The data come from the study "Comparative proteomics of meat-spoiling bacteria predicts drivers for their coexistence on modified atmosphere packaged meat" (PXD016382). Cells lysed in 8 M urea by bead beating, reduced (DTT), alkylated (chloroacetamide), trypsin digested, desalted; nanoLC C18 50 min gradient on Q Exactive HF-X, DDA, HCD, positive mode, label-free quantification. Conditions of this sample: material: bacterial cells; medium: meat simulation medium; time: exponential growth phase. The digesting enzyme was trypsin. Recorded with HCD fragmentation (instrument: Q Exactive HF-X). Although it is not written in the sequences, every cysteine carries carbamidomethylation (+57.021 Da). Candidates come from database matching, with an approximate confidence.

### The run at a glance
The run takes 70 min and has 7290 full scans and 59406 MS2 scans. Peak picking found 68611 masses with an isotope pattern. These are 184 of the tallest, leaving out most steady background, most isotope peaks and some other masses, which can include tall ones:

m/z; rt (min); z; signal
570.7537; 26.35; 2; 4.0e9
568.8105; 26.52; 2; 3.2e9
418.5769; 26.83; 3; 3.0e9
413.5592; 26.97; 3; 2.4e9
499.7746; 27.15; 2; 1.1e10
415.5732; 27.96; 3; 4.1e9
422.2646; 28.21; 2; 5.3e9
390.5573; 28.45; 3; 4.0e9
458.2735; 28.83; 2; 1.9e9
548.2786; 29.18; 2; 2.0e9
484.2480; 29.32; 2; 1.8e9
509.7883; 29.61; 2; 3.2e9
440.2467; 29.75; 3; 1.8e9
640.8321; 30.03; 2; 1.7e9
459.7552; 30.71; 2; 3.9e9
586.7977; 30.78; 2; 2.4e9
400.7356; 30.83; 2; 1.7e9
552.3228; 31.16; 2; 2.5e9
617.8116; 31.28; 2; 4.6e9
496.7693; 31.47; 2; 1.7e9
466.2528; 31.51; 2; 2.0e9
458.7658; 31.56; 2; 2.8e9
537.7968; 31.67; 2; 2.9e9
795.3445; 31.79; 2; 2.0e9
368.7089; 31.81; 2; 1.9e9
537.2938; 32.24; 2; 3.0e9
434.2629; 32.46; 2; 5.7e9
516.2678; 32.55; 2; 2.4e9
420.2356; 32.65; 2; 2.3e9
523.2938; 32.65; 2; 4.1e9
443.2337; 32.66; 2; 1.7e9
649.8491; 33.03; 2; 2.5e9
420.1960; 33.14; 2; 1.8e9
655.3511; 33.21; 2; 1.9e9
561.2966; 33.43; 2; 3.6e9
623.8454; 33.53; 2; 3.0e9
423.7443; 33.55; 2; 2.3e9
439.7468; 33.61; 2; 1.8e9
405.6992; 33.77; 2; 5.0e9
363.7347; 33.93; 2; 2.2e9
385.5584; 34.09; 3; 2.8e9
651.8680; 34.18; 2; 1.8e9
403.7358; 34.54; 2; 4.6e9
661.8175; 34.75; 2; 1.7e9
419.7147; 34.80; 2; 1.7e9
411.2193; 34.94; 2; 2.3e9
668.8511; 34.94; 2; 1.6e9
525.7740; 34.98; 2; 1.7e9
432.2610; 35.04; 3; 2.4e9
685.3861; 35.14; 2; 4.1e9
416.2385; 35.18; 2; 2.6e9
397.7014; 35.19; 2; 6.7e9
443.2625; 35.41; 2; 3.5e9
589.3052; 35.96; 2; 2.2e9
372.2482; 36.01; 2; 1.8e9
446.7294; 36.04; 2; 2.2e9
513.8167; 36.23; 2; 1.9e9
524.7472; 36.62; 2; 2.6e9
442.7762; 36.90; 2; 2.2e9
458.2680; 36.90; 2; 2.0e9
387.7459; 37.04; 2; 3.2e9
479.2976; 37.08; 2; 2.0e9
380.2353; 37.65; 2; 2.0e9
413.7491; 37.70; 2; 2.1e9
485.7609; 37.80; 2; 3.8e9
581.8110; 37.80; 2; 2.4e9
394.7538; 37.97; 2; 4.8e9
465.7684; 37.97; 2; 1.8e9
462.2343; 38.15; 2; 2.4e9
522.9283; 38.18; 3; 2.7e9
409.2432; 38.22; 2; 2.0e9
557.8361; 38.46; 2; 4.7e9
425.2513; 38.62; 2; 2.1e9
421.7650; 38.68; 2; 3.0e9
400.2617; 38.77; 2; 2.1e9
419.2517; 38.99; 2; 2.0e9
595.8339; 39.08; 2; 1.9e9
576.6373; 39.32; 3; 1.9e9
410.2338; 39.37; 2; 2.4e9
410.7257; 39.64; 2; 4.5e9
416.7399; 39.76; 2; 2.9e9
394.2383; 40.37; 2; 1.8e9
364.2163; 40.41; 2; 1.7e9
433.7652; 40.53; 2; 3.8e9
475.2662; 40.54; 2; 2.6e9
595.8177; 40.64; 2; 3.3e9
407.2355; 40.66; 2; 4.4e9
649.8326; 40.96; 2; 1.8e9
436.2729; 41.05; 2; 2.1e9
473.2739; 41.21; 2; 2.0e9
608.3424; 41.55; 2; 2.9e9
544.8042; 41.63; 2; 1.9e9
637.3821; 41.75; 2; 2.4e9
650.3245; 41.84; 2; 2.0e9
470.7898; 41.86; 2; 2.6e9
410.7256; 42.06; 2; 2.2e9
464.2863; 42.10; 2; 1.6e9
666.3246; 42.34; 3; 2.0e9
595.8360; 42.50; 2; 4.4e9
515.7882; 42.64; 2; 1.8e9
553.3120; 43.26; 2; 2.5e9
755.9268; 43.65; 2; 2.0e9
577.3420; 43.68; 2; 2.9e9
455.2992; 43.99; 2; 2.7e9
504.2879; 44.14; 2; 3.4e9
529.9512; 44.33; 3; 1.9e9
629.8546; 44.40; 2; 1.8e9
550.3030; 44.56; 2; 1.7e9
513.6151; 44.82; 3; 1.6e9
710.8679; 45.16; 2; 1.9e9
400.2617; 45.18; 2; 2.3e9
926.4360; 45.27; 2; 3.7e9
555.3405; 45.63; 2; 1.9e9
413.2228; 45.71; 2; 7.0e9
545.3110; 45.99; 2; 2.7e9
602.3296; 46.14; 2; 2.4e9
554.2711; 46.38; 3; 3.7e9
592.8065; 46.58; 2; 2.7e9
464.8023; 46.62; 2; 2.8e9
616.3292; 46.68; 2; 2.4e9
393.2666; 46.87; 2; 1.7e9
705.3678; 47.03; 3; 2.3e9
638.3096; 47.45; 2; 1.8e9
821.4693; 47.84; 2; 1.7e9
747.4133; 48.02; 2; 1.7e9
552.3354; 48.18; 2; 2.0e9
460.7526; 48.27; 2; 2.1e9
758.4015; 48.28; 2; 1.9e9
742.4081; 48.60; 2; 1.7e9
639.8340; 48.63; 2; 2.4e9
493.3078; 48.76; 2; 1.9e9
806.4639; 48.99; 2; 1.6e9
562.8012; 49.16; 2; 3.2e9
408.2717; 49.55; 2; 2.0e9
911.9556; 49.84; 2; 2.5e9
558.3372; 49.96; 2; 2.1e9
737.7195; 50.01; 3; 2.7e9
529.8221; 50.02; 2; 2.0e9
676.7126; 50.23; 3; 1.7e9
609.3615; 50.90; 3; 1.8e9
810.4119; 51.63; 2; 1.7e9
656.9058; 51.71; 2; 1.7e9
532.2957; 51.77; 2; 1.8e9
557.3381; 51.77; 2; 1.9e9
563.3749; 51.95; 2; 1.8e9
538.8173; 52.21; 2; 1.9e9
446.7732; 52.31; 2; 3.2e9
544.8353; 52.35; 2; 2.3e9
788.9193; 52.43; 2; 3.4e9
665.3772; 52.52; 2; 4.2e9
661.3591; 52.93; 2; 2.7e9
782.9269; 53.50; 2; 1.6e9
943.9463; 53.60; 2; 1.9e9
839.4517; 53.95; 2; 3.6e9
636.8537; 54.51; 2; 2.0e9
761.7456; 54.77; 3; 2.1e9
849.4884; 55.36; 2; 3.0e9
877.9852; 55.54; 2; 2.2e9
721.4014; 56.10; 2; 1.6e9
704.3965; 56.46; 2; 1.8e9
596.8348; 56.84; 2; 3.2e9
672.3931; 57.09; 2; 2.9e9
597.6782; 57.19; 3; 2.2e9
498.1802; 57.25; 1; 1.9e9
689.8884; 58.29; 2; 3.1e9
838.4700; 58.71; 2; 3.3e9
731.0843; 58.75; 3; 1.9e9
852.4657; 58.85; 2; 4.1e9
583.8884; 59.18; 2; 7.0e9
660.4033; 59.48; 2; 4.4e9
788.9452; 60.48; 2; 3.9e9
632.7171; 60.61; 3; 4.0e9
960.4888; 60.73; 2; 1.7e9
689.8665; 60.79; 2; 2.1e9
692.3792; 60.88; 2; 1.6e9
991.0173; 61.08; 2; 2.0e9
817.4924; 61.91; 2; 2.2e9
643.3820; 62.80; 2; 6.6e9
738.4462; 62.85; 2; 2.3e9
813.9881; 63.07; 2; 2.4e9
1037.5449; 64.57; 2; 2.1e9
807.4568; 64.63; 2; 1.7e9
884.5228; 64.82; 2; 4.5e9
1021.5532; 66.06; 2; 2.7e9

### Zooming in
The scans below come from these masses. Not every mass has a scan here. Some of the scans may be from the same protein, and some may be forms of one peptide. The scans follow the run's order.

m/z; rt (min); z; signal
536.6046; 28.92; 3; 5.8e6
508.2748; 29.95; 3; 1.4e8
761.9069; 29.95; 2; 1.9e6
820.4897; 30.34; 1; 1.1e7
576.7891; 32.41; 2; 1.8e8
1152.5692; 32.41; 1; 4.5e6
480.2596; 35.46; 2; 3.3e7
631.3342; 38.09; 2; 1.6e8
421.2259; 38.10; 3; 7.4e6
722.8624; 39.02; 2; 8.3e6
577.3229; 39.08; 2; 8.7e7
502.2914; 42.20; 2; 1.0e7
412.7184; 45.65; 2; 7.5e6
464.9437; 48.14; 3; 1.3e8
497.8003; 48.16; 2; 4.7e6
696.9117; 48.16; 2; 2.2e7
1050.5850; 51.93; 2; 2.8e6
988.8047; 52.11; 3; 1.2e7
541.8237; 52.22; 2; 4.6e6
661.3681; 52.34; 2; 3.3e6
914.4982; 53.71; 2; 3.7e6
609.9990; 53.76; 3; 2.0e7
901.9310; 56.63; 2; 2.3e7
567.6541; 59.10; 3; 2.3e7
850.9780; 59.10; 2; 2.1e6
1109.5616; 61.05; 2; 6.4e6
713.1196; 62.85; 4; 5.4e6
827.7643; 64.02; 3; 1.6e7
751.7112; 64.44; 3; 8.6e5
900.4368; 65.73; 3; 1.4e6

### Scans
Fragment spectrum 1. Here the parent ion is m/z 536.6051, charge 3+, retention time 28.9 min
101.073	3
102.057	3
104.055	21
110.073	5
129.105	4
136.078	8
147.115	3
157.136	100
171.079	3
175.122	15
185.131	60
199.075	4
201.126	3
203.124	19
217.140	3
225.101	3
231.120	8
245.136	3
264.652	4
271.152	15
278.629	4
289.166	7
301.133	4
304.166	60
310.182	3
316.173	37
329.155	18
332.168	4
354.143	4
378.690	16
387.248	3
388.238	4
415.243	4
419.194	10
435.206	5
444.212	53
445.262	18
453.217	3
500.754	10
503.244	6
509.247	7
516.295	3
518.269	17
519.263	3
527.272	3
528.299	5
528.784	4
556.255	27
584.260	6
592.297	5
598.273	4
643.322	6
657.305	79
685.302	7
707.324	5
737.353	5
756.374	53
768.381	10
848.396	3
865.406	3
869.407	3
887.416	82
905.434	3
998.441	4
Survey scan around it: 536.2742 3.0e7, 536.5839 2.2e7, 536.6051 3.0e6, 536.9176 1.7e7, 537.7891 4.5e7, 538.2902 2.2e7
Peak identities: no ion series assigned
Possible identities: none found

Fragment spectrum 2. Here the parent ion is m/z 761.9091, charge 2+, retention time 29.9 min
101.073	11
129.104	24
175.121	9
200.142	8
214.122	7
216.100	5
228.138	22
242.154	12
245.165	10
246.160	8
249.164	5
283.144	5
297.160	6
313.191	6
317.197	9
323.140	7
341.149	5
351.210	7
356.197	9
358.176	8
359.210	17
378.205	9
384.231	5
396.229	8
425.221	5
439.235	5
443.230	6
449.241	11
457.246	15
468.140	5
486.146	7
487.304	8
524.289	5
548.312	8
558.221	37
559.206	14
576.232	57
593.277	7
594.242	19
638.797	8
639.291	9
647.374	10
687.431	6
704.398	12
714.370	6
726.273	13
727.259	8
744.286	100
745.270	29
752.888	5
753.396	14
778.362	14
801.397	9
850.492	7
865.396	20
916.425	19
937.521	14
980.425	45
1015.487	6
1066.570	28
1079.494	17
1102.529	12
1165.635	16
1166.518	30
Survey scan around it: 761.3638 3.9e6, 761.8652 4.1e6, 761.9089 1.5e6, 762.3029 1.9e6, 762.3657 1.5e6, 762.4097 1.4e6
Peak identities: y1 at 175.121 | y3 at 359.210 | y4 at 487.304 | y6 at 687.431 | y7 at 850.492 | y8 at 937.521 | y9 at 1066.570 | y10 at 1165.635 | y11++ at 647.374 | y12++ at 704.398 | b3 at 358.176 | b4 at 457.246 | b3-NH3 at 341.149 | b4-H2O at 439.235 | precursor-NH3++ at 753.396
Possible identities:
1. DNKVESYSIKPSR 99%
Another precursor seems to contribute: GGIQSVDSGQM(+15.99)EAAR (2+), giving b3 at 228.138 | y2 at 246.160 | y3 at 317.197 | b4 at 356.197 | b5 at 443.230 | y5 at 593.277 | y7 at 778.362 | y8 at 865.396 | y9 at 980.425 | y10 at 1079.494

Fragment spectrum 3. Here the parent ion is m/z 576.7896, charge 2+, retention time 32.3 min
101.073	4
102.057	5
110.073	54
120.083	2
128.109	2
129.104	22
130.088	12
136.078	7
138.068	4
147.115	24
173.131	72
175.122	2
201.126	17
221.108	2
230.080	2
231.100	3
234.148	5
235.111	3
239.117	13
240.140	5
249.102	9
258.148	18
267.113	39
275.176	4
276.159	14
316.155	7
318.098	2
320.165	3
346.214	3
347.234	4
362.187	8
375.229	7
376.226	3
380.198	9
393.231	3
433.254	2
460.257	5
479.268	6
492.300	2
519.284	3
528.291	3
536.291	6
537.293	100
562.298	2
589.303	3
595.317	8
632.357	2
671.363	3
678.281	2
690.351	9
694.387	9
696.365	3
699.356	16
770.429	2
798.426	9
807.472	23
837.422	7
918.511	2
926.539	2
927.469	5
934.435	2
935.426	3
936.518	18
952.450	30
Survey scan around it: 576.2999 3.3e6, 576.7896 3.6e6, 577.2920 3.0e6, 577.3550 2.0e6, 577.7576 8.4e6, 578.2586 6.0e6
Peak identities: y1 at 147.115 | y2 at 275.176 | y3 at 346.214 | y4 at 460.257 | y5 at 589.303 | y6 at 690.351 | y7 at 837.422 | y8 at 952.450 | b2 at 201.126 | b3 at 316.155 | y1-H2O at 129.104 | y1-NH3 at 130.088 | y2-NH3 at 258.148 | y8-H2O at 934.435 | y8-NH3 at 935.426 | a2 at 173.131 | Q immonium at 101.073 | E immonium at 102.057 | F immonium at 120.083
Possible identities:
1. TVDFTENAQK 99%
Another precursor seems to contribute: GGDGGDGM(+15.99)VAFR (2+), giving y1 at 175.122 | b3 at 230.080 | y3 at 393.231 | y4 at 492.300 | y6 at 696.365

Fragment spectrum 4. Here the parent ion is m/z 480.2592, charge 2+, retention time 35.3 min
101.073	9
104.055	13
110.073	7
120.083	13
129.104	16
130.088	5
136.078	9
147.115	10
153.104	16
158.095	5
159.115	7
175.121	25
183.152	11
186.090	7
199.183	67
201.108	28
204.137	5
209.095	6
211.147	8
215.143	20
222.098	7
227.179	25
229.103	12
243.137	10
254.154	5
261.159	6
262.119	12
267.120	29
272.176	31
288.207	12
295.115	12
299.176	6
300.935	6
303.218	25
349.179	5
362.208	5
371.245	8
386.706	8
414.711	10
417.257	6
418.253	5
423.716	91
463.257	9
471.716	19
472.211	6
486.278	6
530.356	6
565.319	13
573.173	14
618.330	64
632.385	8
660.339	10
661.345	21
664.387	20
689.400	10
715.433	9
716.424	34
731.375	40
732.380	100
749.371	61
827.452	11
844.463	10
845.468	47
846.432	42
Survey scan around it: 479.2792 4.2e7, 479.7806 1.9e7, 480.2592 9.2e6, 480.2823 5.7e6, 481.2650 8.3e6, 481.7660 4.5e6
Peak identities: y1 at 175.121 | y2 at 288.207 | y5 at 618.330 | y6 at 749.371 | y7 at 846.432 | y7++ at 423.716 | b2 at 211.147 | y1-NH3 at 158.095 | y7-H2O++ at 414.711 | a2 at 183.152 | M immonium at 104.055
Possible identities:
1. IPMSENIR 99%

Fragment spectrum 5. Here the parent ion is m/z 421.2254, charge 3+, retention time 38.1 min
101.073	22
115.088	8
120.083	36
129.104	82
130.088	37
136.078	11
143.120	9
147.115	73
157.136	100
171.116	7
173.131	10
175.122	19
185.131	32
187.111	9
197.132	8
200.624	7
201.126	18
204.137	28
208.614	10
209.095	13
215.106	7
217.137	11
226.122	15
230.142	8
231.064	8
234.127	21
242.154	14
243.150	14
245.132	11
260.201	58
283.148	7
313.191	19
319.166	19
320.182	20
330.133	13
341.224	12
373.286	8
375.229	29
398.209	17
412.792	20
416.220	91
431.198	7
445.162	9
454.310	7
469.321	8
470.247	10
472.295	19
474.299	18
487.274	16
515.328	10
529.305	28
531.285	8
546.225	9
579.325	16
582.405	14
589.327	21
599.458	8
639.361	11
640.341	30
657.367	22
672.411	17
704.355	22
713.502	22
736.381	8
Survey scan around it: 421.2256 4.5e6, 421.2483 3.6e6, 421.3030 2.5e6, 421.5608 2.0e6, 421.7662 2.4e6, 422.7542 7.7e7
Peak identities: y1 at 147.115 | y2 at 260.201 | y3 at 375.229 | y4 at 474.299 | y5 at 589.327 | y6 at 704.355 | b2 at 243.150 | b4 at 487.274 | y1-H2O at 129.104 | y1-NH3 at 130.088 | b2-NH3 at 226.122 | b4-NH3 at 470.247 | DDV internal at 330.133 | PFAD internal at 431.198 | DDVD internal at 445.162 | PFADD internal at 546.225 | F immonium at 120.083
Possible identities:
1. NKPFADDVDLK 99%

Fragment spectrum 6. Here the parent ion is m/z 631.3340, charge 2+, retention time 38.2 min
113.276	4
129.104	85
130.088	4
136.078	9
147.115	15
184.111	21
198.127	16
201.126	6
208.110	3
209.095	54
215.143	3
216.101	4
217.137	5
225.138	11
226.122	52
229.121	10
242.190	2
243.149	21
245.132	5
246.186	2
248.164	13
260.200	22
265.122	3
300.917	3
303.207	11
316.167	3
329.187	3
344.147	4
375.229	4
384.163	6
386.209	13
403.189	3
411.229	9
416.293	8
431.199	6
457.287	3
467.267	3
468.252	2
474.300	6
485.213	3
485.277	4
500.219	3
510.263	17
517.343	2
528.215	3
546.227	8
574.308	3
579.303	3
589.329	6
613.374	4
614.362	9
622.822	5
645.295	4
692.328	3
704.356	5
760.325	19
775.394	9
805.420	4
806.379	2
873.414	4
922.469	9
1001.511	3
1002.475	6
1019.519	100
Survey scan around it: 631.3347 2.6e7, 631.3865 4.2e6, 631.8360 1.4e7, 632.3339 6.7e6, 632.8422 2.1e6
The same neutral mass as scan 5, in a different charge state and at about the same time. The peaks in common include scan 5's b2, y1, y2, y3, y4, y5 and y6.
Peak identities: y1 at 147.115 | y2 at 260.200 | y3 at 375.229 | y4 at 474.300 | y5 at 589.329 | y6 at 704.356 | y7 at 775.394 | y8 at 922.469 | y9 at 1019.519 | y9++ at 510.263 | y10++ at 574.308 | b2 at 243.149 | b9 at 1002.475 | y1-H2O at 129.104 | y1-NH3 at 130.088 | y2-H2O at 242.190 | y9-H2O at 1001.511 | b2-H2O at 225.138 | b2-NH3 at 226.122 | precursor-NH3++ at 622.822 | DL-CO internal at 201.126 | PF-CO internal at 217.137 | DL internal at 229.121 | PF internal at 245.132 | PFA internal at 316.167 | PFAD internal at 431.199 | PFADD internal at 546.227 | PFADDV internal at 645.295
Possible identities:
1. NKPFADDVDLK 99%

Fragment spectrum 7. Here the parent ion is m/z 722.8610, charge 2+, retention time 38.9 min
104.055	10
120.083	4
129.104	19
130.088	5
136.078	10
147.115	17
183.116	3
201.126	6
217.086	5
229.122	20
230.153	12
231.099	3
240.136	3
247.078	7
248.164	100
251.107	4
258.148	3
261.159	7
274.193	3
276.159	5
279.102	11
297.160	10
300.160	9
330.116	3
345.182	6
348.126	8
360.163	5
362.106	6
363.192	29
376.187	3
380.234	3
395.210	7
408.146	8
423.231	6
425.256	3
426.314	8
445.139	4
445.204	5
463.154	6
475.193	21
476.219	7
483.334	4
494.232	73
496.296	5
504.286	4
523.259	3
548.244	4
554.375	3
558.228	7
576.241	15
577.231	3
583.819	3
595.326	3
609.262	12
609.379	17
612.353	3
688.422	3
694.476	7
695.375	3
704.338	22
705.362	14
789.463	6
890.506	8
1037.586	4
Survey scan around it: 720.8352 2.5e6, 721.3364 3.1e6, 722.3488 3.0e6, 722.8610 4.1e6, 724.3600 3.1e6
Peak identities: y1 at 147.115 | y2 at 261.159 | y3 at 376.187 | y4 at 504.286 | y7 at 789.463 | y8 at 890.506 | y9 at 1037.586 | y10++ at 583.819 | b2 at 279.102 | b3 at 408.146 | y1-H2O at 129.104 | y1-NH3 at 130.088 | a2 at 251.107 | F immonium at 120.083 | Y immonium at 136.078
Possible identities:
1. YDEFTTALKDNK 90%

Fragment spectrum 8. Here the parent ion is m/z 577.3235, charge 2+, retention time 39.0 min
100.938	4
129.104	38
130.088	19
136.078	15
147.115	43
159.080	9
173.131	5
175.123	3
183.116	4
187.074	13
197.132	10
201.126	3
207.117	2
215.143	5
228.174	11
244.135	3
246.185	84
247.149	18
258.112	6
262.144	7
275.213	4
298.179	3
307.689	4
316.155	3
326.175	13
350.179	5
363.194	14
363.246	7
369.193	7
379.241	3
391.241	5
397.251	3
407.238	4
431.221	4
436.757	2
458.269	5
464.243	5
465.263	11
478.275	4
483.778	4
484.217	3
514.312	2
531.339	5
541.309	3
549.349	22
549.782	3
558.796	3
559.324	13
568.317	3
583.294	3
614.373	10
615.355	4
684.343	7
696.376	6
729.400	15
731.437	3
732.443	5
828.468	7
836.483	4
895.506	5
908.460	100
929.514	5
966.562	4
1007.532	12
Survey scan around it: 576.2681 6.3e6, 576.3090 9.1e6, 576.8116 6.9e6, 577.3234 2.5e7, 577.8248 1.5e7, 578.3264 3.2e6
Peak identities: y1 at 147.115 | y2 at 246.185 | y4 at 458.269 | y5 at 614.373 | y5++ at 307.689 | y6 at 729.400 | y7 at 828.468 | y8 at 929.514 | y8++ at 465.263 | b3 at 326.175 | b6 at 696.376 | b8 at 908.460 | b9 at 1007.532 | y1-H2O at 129.104 | y1-NH3 at 130.088 | y2-H2O at 228.174 | b2-H2O at 207.117 | b4-H2O at 407.238 | a2 at 197.132 | a3 at 298.179 | precursor-H2O++ at 568.317 | TV-CO internal at 173.131 | TV-H2O internal at 183.116 | TV internal at 201.126 | IT internal at 215.143 | TVD internal at 316.155 | DRP internal at 369.193
Possible identities:
1. (-17.03)-QITVDRPDVK 99%

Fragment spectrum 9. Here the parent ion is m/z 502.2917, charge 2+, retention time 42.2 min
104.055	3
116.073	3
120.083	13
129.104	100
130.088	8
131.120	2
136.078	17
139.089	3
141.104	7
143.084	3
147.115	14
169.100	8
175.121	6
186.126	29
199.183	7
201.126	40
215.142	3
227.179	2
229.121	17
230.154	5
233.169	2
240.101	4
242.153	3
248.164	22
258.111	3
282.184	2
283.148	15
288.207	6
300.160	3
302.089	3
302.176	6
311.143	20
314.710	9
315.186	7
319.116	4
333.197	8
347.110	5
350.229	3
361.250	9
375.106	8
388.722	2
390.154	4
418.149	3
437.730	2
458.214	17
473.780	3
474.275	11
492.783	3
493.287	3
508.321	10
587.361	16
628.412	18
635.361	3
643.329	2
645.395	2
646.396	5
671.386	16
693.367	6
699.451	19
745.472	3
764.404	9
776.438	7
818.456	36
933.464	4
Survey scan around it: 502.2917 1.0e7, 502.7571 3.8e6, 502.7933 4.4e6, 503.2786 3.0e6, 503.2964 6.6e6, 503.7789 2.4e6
Peak identities: y1 at 147.115 | y2 at 248.164 | y3 at 361.250 | y4 at 508.321 | y5 at 671.386 | y6 at 818.456 | y7++ at 473.780 | b2 at 186.126 | b3 at 333.197 | b5 at 643.329 | y1-H2O at 129.104 | y1-NH3 at 130.088 | y2-H2O at 230.154 | b2-NH3 at 169.100 | b3-H2O at 315.186 | precursor-H2O++ at 493.287 | FYF internal at 458.214 | F immonium at 120.083 | Y immonium at 136.078
Possible identities:
1. GKFYFITK 99%

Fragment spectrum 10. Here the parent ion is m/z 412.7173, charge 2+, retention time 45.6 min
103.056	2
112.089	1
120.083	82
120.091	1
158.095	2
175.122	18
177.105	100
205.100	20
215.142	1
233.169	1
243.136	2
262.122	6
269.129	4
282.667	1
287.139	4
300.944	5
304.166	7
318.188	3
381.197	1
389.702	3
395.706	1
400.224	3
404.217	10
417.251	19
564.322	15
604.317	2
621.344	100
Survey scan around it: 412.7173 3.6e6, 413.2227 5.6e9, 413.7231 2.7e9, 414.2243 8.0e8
Peak identities: no ion series assigned
Possible identities: no confident match

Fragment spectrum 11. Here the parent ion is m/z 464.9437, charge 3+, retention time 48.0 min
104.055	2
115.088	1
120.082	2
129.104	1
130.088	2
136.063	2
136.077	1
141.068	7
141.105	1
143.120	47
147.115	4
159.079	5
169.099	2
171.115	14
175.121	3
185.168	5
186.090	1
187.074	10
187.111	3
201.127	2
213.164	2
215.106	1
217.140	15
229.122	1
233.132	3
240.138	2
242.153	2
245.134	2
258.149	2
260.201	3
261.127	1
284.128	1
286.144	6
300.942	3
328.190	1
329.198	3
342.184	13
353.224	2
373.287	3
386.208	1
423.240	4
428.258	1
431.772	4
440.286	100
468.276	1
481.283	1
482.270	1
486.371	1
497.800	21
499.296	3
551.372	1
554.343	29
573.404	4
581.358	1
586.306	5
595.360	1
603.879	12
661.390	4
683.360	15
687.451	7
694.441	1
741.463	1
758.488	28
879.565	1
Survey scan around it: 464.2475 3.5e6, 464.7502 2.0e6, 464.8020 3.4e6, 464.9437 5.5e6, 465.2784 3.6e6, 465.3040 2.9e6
Peak identities: y1 at 175.121 | y3 at 329.198 | y8 at 879.565 | y8++ at 440.286 | y9++ at 497.800 | y10++ at 554.343 | y11++ at 603.879 | y12++ at 661.390 | b2 at 187.074 | b3 at 286.144 | y4-NH3 at 468.276 | y5-NH3 at 581.358 | y6-NH3 at 694.441 | y8-NH3++ at 431.772 | y11-NH3++ at 595.360 | a2 at 159.079 | a3 at 258.149 | PA-CO internal at 141.105 | PA internal at 169.099 | VL-CO internal at 185.168 | DV-CO internal at 187.111 | LD-CO internal at 201.127 | VL internal at 213.164 | DV internal at 215.106 | LD internal at 229.122 | DPA internal at 284.128 | DVL internal at 328.190 | PALLR internal at 551.372
Possible identities:
1. ADVLDPALLRPGR 99%

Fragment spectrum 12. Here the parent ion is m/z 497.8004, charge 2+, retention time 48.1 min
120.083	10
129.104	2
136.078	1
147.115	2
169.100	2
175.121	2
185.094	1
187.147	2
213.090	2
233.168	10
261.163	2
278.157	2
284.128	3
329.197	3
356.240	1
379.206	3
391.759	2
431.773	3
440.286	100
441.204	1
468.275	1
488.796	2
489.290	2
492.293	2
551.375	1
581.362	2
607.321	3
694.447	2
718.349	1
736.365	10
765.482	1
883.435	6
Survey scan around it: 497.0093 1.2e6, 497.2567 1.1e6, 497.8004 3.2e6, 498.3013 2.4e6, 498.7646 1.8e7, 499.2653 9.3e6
Against scan 11, this peptide measures about 398.22 Da lighter. The two peak together, so the shorter may have broken off the longer in the ion source. Shared peaks include that scan's y1, y3 and y8++.
Peak identities: y1 at 175.121 | y3 at 329.197 | y6++ at 356.240 | y7++ at 391.759 | y8++ at 440.286 | b2 at 213.090 | b3 at 284.128 | y4-NH3 at 468.275 | y5-NH3 at 581.362 | y6-NH3 at 694.447 | y7-NH3 at 765.482 | y8-NH3++ at 431.773 | b4-H2O at 379.206 | b5-H2O at 492.293 | a2 at 185.094 | precursor-H2O++ at 488.796 | precursor-NH3++ at 489.290 | PA internal at 169.100 | PALLR internal at 551.375
Possible identities:
1. DPALLRPGR 99%

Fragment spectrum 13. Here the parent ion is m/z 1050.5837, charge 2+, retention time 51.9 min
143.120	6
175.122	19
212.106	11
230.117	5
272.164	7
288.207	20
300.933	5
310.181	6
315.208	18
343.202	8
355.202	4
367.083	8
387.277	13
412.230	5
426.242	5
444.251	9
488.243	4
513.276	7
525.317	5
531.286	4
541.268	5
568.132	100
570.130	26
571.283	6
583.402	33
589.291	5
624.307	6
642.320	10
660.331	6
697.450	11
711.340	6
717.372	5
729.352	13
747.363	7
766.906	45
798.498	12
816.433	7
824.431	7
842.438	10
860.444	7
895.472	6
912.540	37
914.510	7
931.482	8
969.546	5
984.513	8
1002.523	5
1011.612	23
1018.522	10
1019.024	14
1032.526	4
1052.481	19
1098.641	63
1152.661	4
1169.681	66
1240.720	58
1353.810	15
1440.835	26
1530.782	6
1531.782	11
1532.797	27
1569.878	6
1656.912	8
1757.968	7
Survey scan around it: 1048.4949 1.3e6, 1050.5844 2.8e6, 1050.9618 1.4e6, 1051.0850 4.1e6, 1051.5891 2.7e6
Peak identities: y1 at 175.122 | y2 at 288.207 | y3 at 387.277 | y5 at 583.402 | y6 at 697.450 | y7 at 798.498 | y8 at 912.540 | y9 at 1011.612 | y10 at 1098.641 | y11 at 1169.681 | y12 at 1240.720 | y13 at 1353.810 | y14 at 1440.835 | y15 at 1569.878 | y16 at 1656.912 | y17 at 1757.968 | b3 at 230.117 | b4 at 343.202 | b5 at 444.251 | b6 at 531.286 | b7 at 660.331 | b8 at 747.363 | b9 at 860.444 | b10 at 931.482 | b11 at 1002.523 | y11-NH3 at 1152.661 | b3-H2O at 212.106 | b5-H2O at 426.242 | b6-H2O at 513.276 | b7-H2O at 642.320 | b8-H2O at 729.352 | b9-H2O at 842.438 | b11-H2O at 984.513 | a4 at 315.208 | TGI internal at 272.164
Possible identities:
1. ATGITSESLAASVNTNPVVIR 99%

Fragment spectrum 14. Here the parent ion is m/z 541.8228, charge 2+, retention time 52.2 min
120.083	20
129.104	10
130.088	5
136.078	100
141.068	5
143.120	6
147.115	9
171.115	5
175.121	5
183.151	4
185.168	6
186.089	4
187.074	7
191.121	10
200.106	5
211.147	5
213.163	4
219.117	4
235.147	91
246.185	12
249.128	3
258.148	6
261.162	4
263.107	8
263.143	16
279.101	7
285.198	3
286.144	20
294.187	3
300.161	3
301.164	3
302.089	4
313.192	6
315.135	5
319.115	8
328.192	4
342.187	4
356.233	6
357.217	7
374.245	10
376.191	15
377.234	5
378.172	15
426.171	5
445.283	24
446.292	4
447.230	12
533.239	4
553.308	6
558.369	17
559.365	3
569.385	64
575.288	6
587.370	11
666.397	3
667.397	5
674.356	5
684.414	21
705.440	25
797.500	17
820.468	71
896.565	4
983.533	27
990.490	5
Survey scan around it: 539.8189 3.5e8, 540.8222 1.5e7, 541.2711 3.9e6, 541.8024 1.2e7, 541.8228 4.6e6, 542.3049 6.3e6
Against scan 11, the neutral mass is about 310.18 Da lighter. Shared peaks include scan 11's b2, b3 and y1. Moved by the same mass, divided by the ion's charge: that scan's y8 to 569.385 (y5 here), y8++ to 285.198 (y5++ here).
Peak identities: y1 at 175.121 | y5 at 569.385 | y5++ at 285.198 | y6 at 684.414 | y7 at 797.500 | y8 at 896.565 | b2 at 187.074 | b3 at 286.144 | y6-H2O at 666.397 | a3 at 258.148
Possible identities:
1. ADVLDPALLR 99%

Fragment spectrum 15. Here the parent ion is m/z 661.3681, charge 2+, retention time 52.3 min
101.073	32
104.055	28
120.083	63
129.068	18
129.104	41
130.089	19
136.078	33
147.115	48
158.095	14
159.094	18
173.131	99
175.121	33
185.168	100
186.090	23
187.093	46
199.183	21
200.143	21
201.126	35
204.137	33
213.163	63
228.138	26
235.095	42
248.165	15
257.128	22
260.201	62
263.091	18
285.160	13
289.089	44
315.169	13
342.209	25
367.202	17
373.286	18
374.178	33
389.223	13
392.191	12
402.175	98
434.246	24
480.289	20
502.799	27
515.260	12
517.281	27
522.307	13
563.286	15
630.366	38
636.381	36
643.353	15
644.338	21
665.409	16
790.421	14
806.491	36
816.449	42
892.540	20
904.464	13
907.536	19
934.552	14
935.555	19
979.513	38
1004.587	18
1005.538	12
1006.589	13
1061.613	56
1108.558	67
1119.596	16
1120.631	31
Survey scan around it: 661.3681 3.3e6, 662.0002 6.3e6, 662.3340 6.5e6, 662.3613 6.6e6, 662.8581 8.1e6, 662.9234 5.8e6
Peak identities: y1 at 147.115 | y2 at 204.137 | y3 at 367.202 | y4 at 480.289 | y6 at 636.381 | y8 at 806.491 | y9 at 907.536 | y10 at 1004.587 | y10++ at 502.799 | y11 at 1061.613 | y1-H2O at 129.104 | y1-NH3 at 130.089 | y11-H2O++ at 522.307 | GIG internal at 228.138 | M immonium at 104.055 | Y immonium at 136.078
Possible identities:
1. M(+15.99)LGPTGIGVLYGK 90%
Another precursor seems to contribute: IVEYWIQVDR (2+), giving y1 at 175.121 | b2 at 213.163 | b3 at 342.209 | y4 at 517.281 | y5 at 630.366 | y6 at 816.449 | y7 at 979.513 | y8 at 1108.558

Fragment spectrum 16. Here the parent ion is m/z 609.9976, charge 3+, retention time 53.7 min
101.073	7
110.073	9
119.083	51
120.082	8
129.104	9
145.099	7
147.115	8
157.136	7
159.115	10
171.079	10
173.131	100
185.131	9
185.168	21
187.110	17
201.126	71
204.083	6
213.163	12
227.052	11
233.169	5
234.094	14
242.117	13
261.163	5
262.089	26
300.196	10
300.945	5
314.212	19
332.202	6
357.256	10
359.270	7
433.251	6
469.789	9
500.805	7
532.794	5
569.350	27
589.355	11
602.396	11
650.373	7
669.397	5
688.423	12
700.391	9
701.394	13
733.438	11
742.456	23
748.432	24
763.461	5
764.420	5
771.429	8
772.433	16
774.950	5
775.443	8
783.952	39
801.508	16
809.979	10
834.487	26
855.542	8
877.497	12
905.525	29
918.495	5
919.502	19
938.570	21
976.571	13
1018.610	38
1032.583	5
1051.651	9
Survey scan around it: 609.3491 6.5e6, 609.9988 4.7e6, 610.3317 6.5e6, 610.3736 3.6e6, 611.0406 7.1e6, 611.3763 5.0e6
Peak identities: y4 at 433.251 | y5 at 589.355 | y6 at 688.423 | y7 at 801.508 | y8 at 938.570 | y8++ at 469.789 | y9 at 1051.651 | y12++ at 669.397 | y14++ at 748.432 | y15++ at 783.952 | b2 at 262.089 | y15-H2O++ at 774.950 | y15-NH3++ at 775.443 | a2 at 234.094 | H immonium at 110.073 | F immonium at 120.082
Possible identities:
1. TCAGTNTALHLVRPLGF 99%

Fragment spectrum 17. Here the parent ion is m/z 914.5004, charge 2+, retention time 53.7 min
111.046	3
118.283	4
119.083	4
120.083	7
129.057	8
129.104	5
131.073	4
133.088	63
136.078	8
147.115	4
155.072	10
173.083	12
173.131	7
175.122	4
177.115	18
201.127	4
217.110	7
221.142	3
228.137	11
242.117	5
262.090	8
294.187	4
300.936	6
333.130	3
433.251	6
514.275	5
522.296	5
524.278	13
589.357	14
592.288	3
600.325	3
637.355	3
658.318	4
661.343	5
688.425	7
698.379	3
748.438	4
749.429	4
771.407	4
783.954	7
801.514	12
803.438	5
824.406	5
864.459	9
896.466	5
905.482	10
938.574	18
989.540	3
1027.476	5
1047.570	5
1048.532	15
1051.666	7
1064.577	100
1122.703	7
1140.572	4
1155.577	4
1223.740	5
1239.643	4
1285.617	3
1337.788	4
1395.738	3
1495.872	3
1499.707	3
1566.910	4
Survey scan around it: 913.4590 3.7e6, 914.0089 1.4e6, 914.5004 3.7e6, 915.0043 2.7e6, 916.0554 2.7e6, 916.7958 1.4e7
Same neutral mass as scan 16, at another charge and at about the same time. Shared peaks include that scan's y4, y5, y6, y7, y8, y9, y14++ and y15++.
Peak identities: y4 at 433.251 | y5 at 589.357 | y6 at 688.425 | y7 at 801.514 | y8 at 938.574 | y9 at 1051.666 | y10 at 1122.703 | y11 at 1223.740 | y12 at 1337.788 | y14 at 1495.872 | y14++ at 748.438 | y15 at 1566.910 | y15++ at 783.954 | b2 at 262.090 | b3 at 333.130 | b10 at 1027.476 | b11 at 1140.572 | b12 at 1239.643 | b13 at 1395.738 | b13++ at 698.379 | b15++ at 803.438 | precursor-H2O++ at 905.482 | F immonium at 120.083
Possible identities:
1. TCAGTNTALHLVRPLGF 90%

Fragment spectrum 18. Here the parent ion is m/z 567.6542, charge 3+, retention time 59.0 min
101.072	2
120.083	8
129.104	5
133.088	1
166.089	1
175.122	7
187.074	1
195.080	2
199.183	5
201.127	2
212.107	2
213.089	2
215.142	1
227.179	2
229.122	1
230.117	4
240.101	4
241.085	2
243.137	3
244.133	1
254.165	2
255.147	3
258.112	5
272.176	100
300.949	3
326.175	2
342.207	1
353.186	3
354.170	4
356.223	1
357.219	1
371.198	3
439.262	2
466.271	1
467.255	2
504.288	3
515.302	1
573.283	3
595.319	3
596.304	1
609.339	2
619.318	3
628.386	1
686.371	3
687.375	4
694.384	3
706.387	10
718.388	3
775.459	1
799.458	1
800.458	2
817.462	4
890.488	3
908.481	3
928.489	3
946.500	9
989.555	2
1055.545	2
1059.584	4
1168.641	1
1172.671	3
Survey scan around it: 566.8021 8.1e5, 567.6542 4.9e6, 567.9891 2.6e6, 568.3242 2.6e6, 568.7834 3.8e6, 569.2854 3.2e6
Peak identities: y1 at 175.122 | y2 at 272.176 | y4 at 515.302 | y5 at 628.386 | y6 at 775.459 | y7 at 890.488 | y8 at 989.555 | y10++ at 609.339 | b2 at 258.112 | b3 at 371.198 | y2-H2O at 254.165 | y2-NH3 at 255.147 | b2-H2O at 240.101 | b2-NH3 at 241.085 | b3-H2O at 353.186 | b3-NH3 at 354.170 | b4-H2O at 466.271 | b4-NH3 at 467.255 | b5-H2O at 595.319 | b5-NH3 at 596.304 | b6-H2O at 694.384 | b8-H2O at 908.481 | b10-H2O at 1168.641 | b12-H2O++ at 706.387 | a1 at 101.072 | a2 at 230.117 | LI-CO internal at 199.183 | EV-CO internal at 201.127 | DP internal at 213.089 | EL-CO internal at 215.142 | LI internal at 227.179 | EV internal at 229.122 | EL internal at 243.137 | KD internal at 244.133 | IEV internal at 342.207 | ELI internal at 356.223 | LKD internal at 357.219 | DFLK internal at 504.288 | F immonium at 120.083
Possible identities:
1. QELIEVVDFLKDPR 99%

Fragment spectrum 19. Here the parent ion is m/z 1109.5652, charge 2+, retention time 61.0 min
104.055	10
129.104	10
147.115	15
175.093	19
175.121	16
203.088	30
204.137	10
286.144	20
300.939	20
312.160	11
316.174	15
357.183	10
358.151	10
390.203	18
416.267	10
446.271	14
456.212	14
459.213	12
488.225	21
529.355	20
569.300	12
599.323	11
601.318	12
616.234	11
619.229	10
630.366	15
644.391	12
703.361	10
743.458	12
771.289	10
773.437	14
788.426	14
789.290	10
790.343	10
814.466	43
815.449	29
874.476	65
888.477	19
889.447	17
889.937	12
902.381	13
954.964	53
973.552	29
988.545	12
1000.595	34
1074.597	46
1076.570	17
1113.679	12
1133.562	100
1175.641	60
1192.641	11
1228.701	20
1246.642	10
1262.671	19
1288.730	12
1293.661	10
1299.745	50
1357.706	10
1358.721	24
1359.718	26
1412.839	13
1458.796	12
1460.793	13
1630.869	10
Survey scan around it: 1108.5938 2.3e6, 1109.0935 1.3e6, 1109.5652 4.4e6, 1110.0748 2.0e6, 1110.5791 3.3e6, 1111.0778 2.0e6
Peak identities: y1 at 147.115 | y8 at 874.476 | y12 at 1262.671 | b4 at 459.213 | b3-H2O at 312.160
Possible identities:
1. DTLEFTTFSVDSEVTVADIK with an M+1 precursor 20%
2. GMDVEDTGKAISVPVGSETLGR 5%
3. something else 75%
More than one peptide fits the precursor and some of the fragments.

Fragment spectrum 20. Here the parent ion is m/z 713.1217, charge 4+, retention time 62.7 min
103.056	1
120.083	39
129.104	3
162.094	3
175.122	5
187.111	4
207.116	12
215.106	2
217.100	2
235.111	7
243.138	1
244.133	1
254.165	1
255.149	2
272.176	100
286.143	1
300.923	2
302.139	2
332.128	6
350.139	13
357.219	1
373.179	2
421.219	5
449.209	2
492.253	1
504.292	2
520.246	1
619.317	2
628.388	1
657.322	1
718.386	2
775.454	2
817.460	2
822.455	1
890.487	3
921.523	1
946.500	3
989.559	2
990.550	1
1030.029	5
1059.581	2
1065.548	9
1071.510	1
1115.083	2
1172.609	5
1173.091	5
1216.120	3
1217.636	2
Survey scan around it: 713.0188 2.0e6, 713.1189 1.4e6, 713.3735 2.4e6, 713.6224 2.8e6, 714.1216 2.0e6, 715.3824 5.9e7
Relative to scan 18, the neutral mass is about 1148.52 Da heavier. The peaks in common include that scan's y1, y2, y5, y6, y7 and y8.
Peak identities: y1 at 175.122 | y2 at 272.176 | y5 at 628.388 | y6 at 775.454 | y7 at 890.487 | y8 at 989.559 | b2 at 235.111 | b3 at 350.139 | b4 at 449.209 | b5 at 520.246 | y2-H2O at 254.165 | y2-NH3 at 255.149 | b2-H2O at 217.100 | b3-H2O at 332.128 | a2 at 207.116 | a5 at 492.253 | DV-CO internal at 187.111 | DV internal at 215.106 | EL internal at 243.138 | KD internal at 244.133 | DVA internal at 286.143 | SDV internal at 302.139 | LKD internal at 357.219 | SDVA internal at 373.179 | DFLK internal at 504.292 | F immonium at 120.083
Possible identities:
1. FSDVAGADEEKQELIEVVDFLKDPR 90%

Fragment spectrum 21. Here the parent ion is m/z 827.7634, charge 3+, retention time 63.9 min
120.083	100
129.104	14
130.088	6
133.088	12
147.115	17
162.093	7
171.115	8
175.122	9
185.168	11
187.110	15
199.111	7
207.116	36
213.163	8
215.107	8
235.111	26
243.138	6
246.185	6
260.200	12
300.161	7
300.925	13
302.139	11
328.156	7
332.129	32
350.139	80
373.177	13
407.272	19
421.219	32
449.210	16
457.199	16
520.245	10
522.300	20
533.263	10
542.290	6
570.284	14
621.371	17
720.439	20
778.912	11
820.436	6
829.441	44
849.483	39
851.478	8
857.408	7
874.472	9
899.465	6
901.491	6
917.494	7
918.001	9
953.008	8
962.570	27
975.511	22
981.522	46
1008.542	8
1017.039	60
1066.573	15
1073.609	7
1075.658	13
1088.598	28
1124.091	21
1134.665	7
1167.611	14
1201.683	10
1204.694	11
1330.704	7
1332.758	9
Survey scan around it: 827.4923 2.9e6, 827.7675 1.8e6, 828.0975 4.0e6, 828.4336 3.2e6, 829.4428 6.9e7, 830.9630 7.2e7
Against scan 20, this peptide measures about 368.19 Da lighter. Recurring here: that scan's b2, b3, b4 and b5. Moved by the same mass: that scan's y5 to 260.200 (y2 here), y6 to 407.272 (y3 here), y7 to 522.300 (y4 here), y8 to 621.371 (y5 here).
Peak identities: y1 at 147.115 | y2 at 260.200 | y3 at 407.272 | y4 at 522.300 | y5 at 621.371 | y6 at 720.439 | y7 at 849.483 | y8 at 962.570 | y9 at 1075.658 | y10 at 1204.694 | y11 at 1332.758 | y15++ at 917.494 | y16++ at 953.008 | y17++ at 981.522 | y18++ at 1017.039 | y19++ at 1066.573 | y20++ at 1124.091 | y21++ at 1167.611 | b2 at 235.111 | b3 at 350.139 | b4 at 449.210 | b5 at 520.245 | y1-H2O at 129.104 | y1-NH3 at 130.088 | b3-H2O at 332.129 | a2 at 207.116 | VA internal at 171.115 | DV-CO internal at 187.110 | DV internal at 215.107 | EL internal at 243.138 | SDV internal at 302.139 | SDVA internal at 373.177 | F immonium at 120.083 | y15++ iso1 at 918.001
Possible identities:
1. FSDVAGADEEKQELIEVVDFLK 99%

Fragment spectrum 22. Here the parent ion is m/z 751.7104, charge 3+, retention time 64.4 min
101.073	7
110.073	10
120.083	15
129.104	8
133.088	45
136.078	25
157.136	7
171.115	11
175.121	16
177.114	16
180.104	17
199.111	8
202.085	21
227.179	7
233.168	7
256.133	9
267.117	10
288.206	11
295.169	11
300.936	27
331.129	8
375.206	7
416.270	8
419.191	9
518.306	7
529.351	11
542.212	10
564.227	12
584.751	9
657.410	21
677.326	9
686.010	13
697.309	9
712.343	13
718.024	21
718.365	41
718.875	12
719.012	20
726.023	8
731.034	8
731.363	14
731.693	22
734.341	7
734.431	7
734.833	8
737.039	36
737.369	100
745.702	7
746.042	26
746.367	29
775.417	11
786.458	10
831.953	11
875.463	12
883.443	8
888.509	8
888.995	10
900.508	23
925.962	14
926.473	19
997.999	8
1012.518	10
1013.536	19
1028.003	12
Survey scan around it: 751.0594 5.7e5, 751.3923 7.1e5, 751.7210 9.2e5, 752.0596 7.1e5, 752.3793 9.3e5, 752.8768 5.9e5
Peak identities: y1 at 175.121 | y4 at 416.270 | y5 at 529.351 | y7 at 657.410 | y8 at 786.458 | y9 at 900.508 | y18++ at 925.962 | y20++ at 1028.003 | y21+++ at 718.024 | b2 at 199.111 | b3 at 256.133 | a2 at 171.115 | precursor-H2O+++ at 745.702 | precursor-NH3+++ at 746.042 | F immonium at 120.083 | y21+++ iso1 at 718.365
Possible identities:
1. TPGFSGADLENLLNEGALVAAR + a calcium ion in place of two protons (+37.947 Da) (site open) 40%
2. something else 60%

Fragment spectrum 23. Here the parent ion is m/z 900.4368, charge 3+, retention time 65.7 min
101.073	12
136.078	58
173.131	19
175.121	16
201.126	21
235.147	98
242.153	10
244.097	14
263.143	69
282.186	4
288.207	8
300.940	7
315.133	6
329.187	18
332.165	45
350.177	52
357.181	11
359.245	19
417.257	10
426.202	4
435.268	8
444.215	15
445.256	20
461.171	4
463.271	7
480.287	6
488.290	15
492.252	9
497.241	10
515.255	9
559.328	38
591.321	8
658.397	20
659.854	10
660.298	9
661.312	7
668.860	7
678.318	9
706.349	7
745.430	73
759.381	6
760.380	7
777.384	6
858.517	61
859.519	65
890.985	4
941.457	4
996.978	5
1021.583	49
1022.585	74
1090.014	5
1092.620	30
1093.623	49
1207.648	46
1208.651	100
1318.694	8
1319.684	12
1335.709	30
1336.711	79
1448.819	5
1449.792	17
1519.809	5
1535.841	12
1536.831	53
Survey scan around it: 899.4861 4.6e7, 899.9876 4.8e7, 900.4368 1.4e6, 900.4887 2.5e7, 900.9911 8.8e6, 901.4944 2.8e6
Peak identities: y17++ at 996.978 | y18++ at 1090.014 | b3 at 242.153 | b4 at 357.181 | a2 at 101.073 | Y immonium at 136.078
Possible identities:
1. AGLDYWESVNLSMHDSLDELFEK with an M+1 precursor 45%
2. something else 55%

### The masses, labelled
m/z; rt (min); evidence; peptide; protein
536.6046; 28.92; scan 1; not assigned; -
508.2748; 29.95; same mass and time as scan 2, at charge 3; DNKVESYSIKPSR; ftsH
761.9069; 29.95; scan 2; DNKVESYSIKPSR; ftsH
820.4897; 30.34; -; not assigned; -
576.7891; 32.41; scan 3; TVDFTENAQK; Putative chaperone involved in Fe-S cluster assembly (A0A2X0S2B7)
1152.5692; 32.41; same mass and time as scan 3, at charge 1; TVDFTENAQK; Putative chaperone involved in Fe-S cluster assembly (A0A2X0S2B7)
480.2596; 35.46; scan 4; IPMSENIR; trmL
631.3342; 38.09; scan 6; NKPFADDVDLK; ftsH
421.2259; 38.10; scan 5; NKPFADDVDLK; ftsH
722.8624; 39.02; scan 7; YDEFTTALKDNK; ftsH
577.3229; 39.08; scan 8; (-17.03)-QITVDRPDVK; ftsH
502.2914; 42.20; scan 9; GKFYFITK; trmL
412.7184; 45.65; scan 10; not assigned; -
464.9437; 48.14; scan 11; ADVLDPALLRPGR; ftsH
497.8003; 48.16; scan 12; DPALLRPGR; ftsH
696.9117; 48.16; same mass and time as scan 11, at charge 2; ADVLDPALLRPGR; ftsH
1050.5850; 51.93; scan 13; ATGITSESLAASVNTNPVVIR; Rrf2 family transcriptional regulator (A0A1D2LF47)
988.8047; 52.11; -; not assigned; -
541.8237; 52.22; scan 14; ADVLDPALLR; ftsH
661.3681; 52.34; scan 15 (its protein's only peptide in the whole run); M(+15.99)LGPTGIGVLYGK; Cysteine desulfurase (A0AB35G0Z5) (rests on one peptide)
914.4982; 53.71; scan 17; TCAGTNTALHLVRPLGF; trmL
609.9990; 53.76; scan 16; TCAGTNTALHLVRPLGF; trmL
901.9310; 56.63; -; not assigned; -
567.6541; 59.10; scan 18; QELIEVVDFLKDPR; ftsH
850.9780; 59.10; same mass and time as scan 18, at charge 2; QELIEVVDFLKDPR; ftsH
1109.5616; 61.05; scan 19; DTLEFTTFSVDSEVTVADIK with an M+1 precursor (only a guess); ftsH, if the peptide is right
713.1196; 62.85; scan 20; FSDVAGADEEKQELIEVVDFLKDPR; ftsH
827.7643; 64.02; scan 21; FSDVAGADEEKQELIEVVDFLK; ftsH
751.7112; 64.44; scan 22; TPGFSGADLENLLNEGALVAAR + a calcium ion in place of two protons (+37.947 Da) (site open) (only a guess); ftsH, if the peptide is right
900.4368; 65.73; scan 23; AGLDYWESVNLSMHDSLDELFEK with an M+1 precursor (only a guess); trmL, if the peptide is right

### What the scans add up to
- Scans 2, 5, 6, 7, 8, 11, 12, 14, 18, 20 and 21: 10 peptides of ATP-dependent zinc metalloprotease FtsH (ftsH, A0A1D2KGM4). These scans cover residues 37-58, 171-195, 320-332, 336-345 and 357-367 of its 676 residues. Scans 19 and 22 may belong here too.
- Scans 4, 9, 16 and 17: 3 peptides of Putative tRNA (cytidine(34)-2'-O)-methyltransferase (trmL, A0A1D2K9R3). These scans cover residues 22-38, 74-81 and 125-132 of its 171 residues. Scan 23 may belong here too.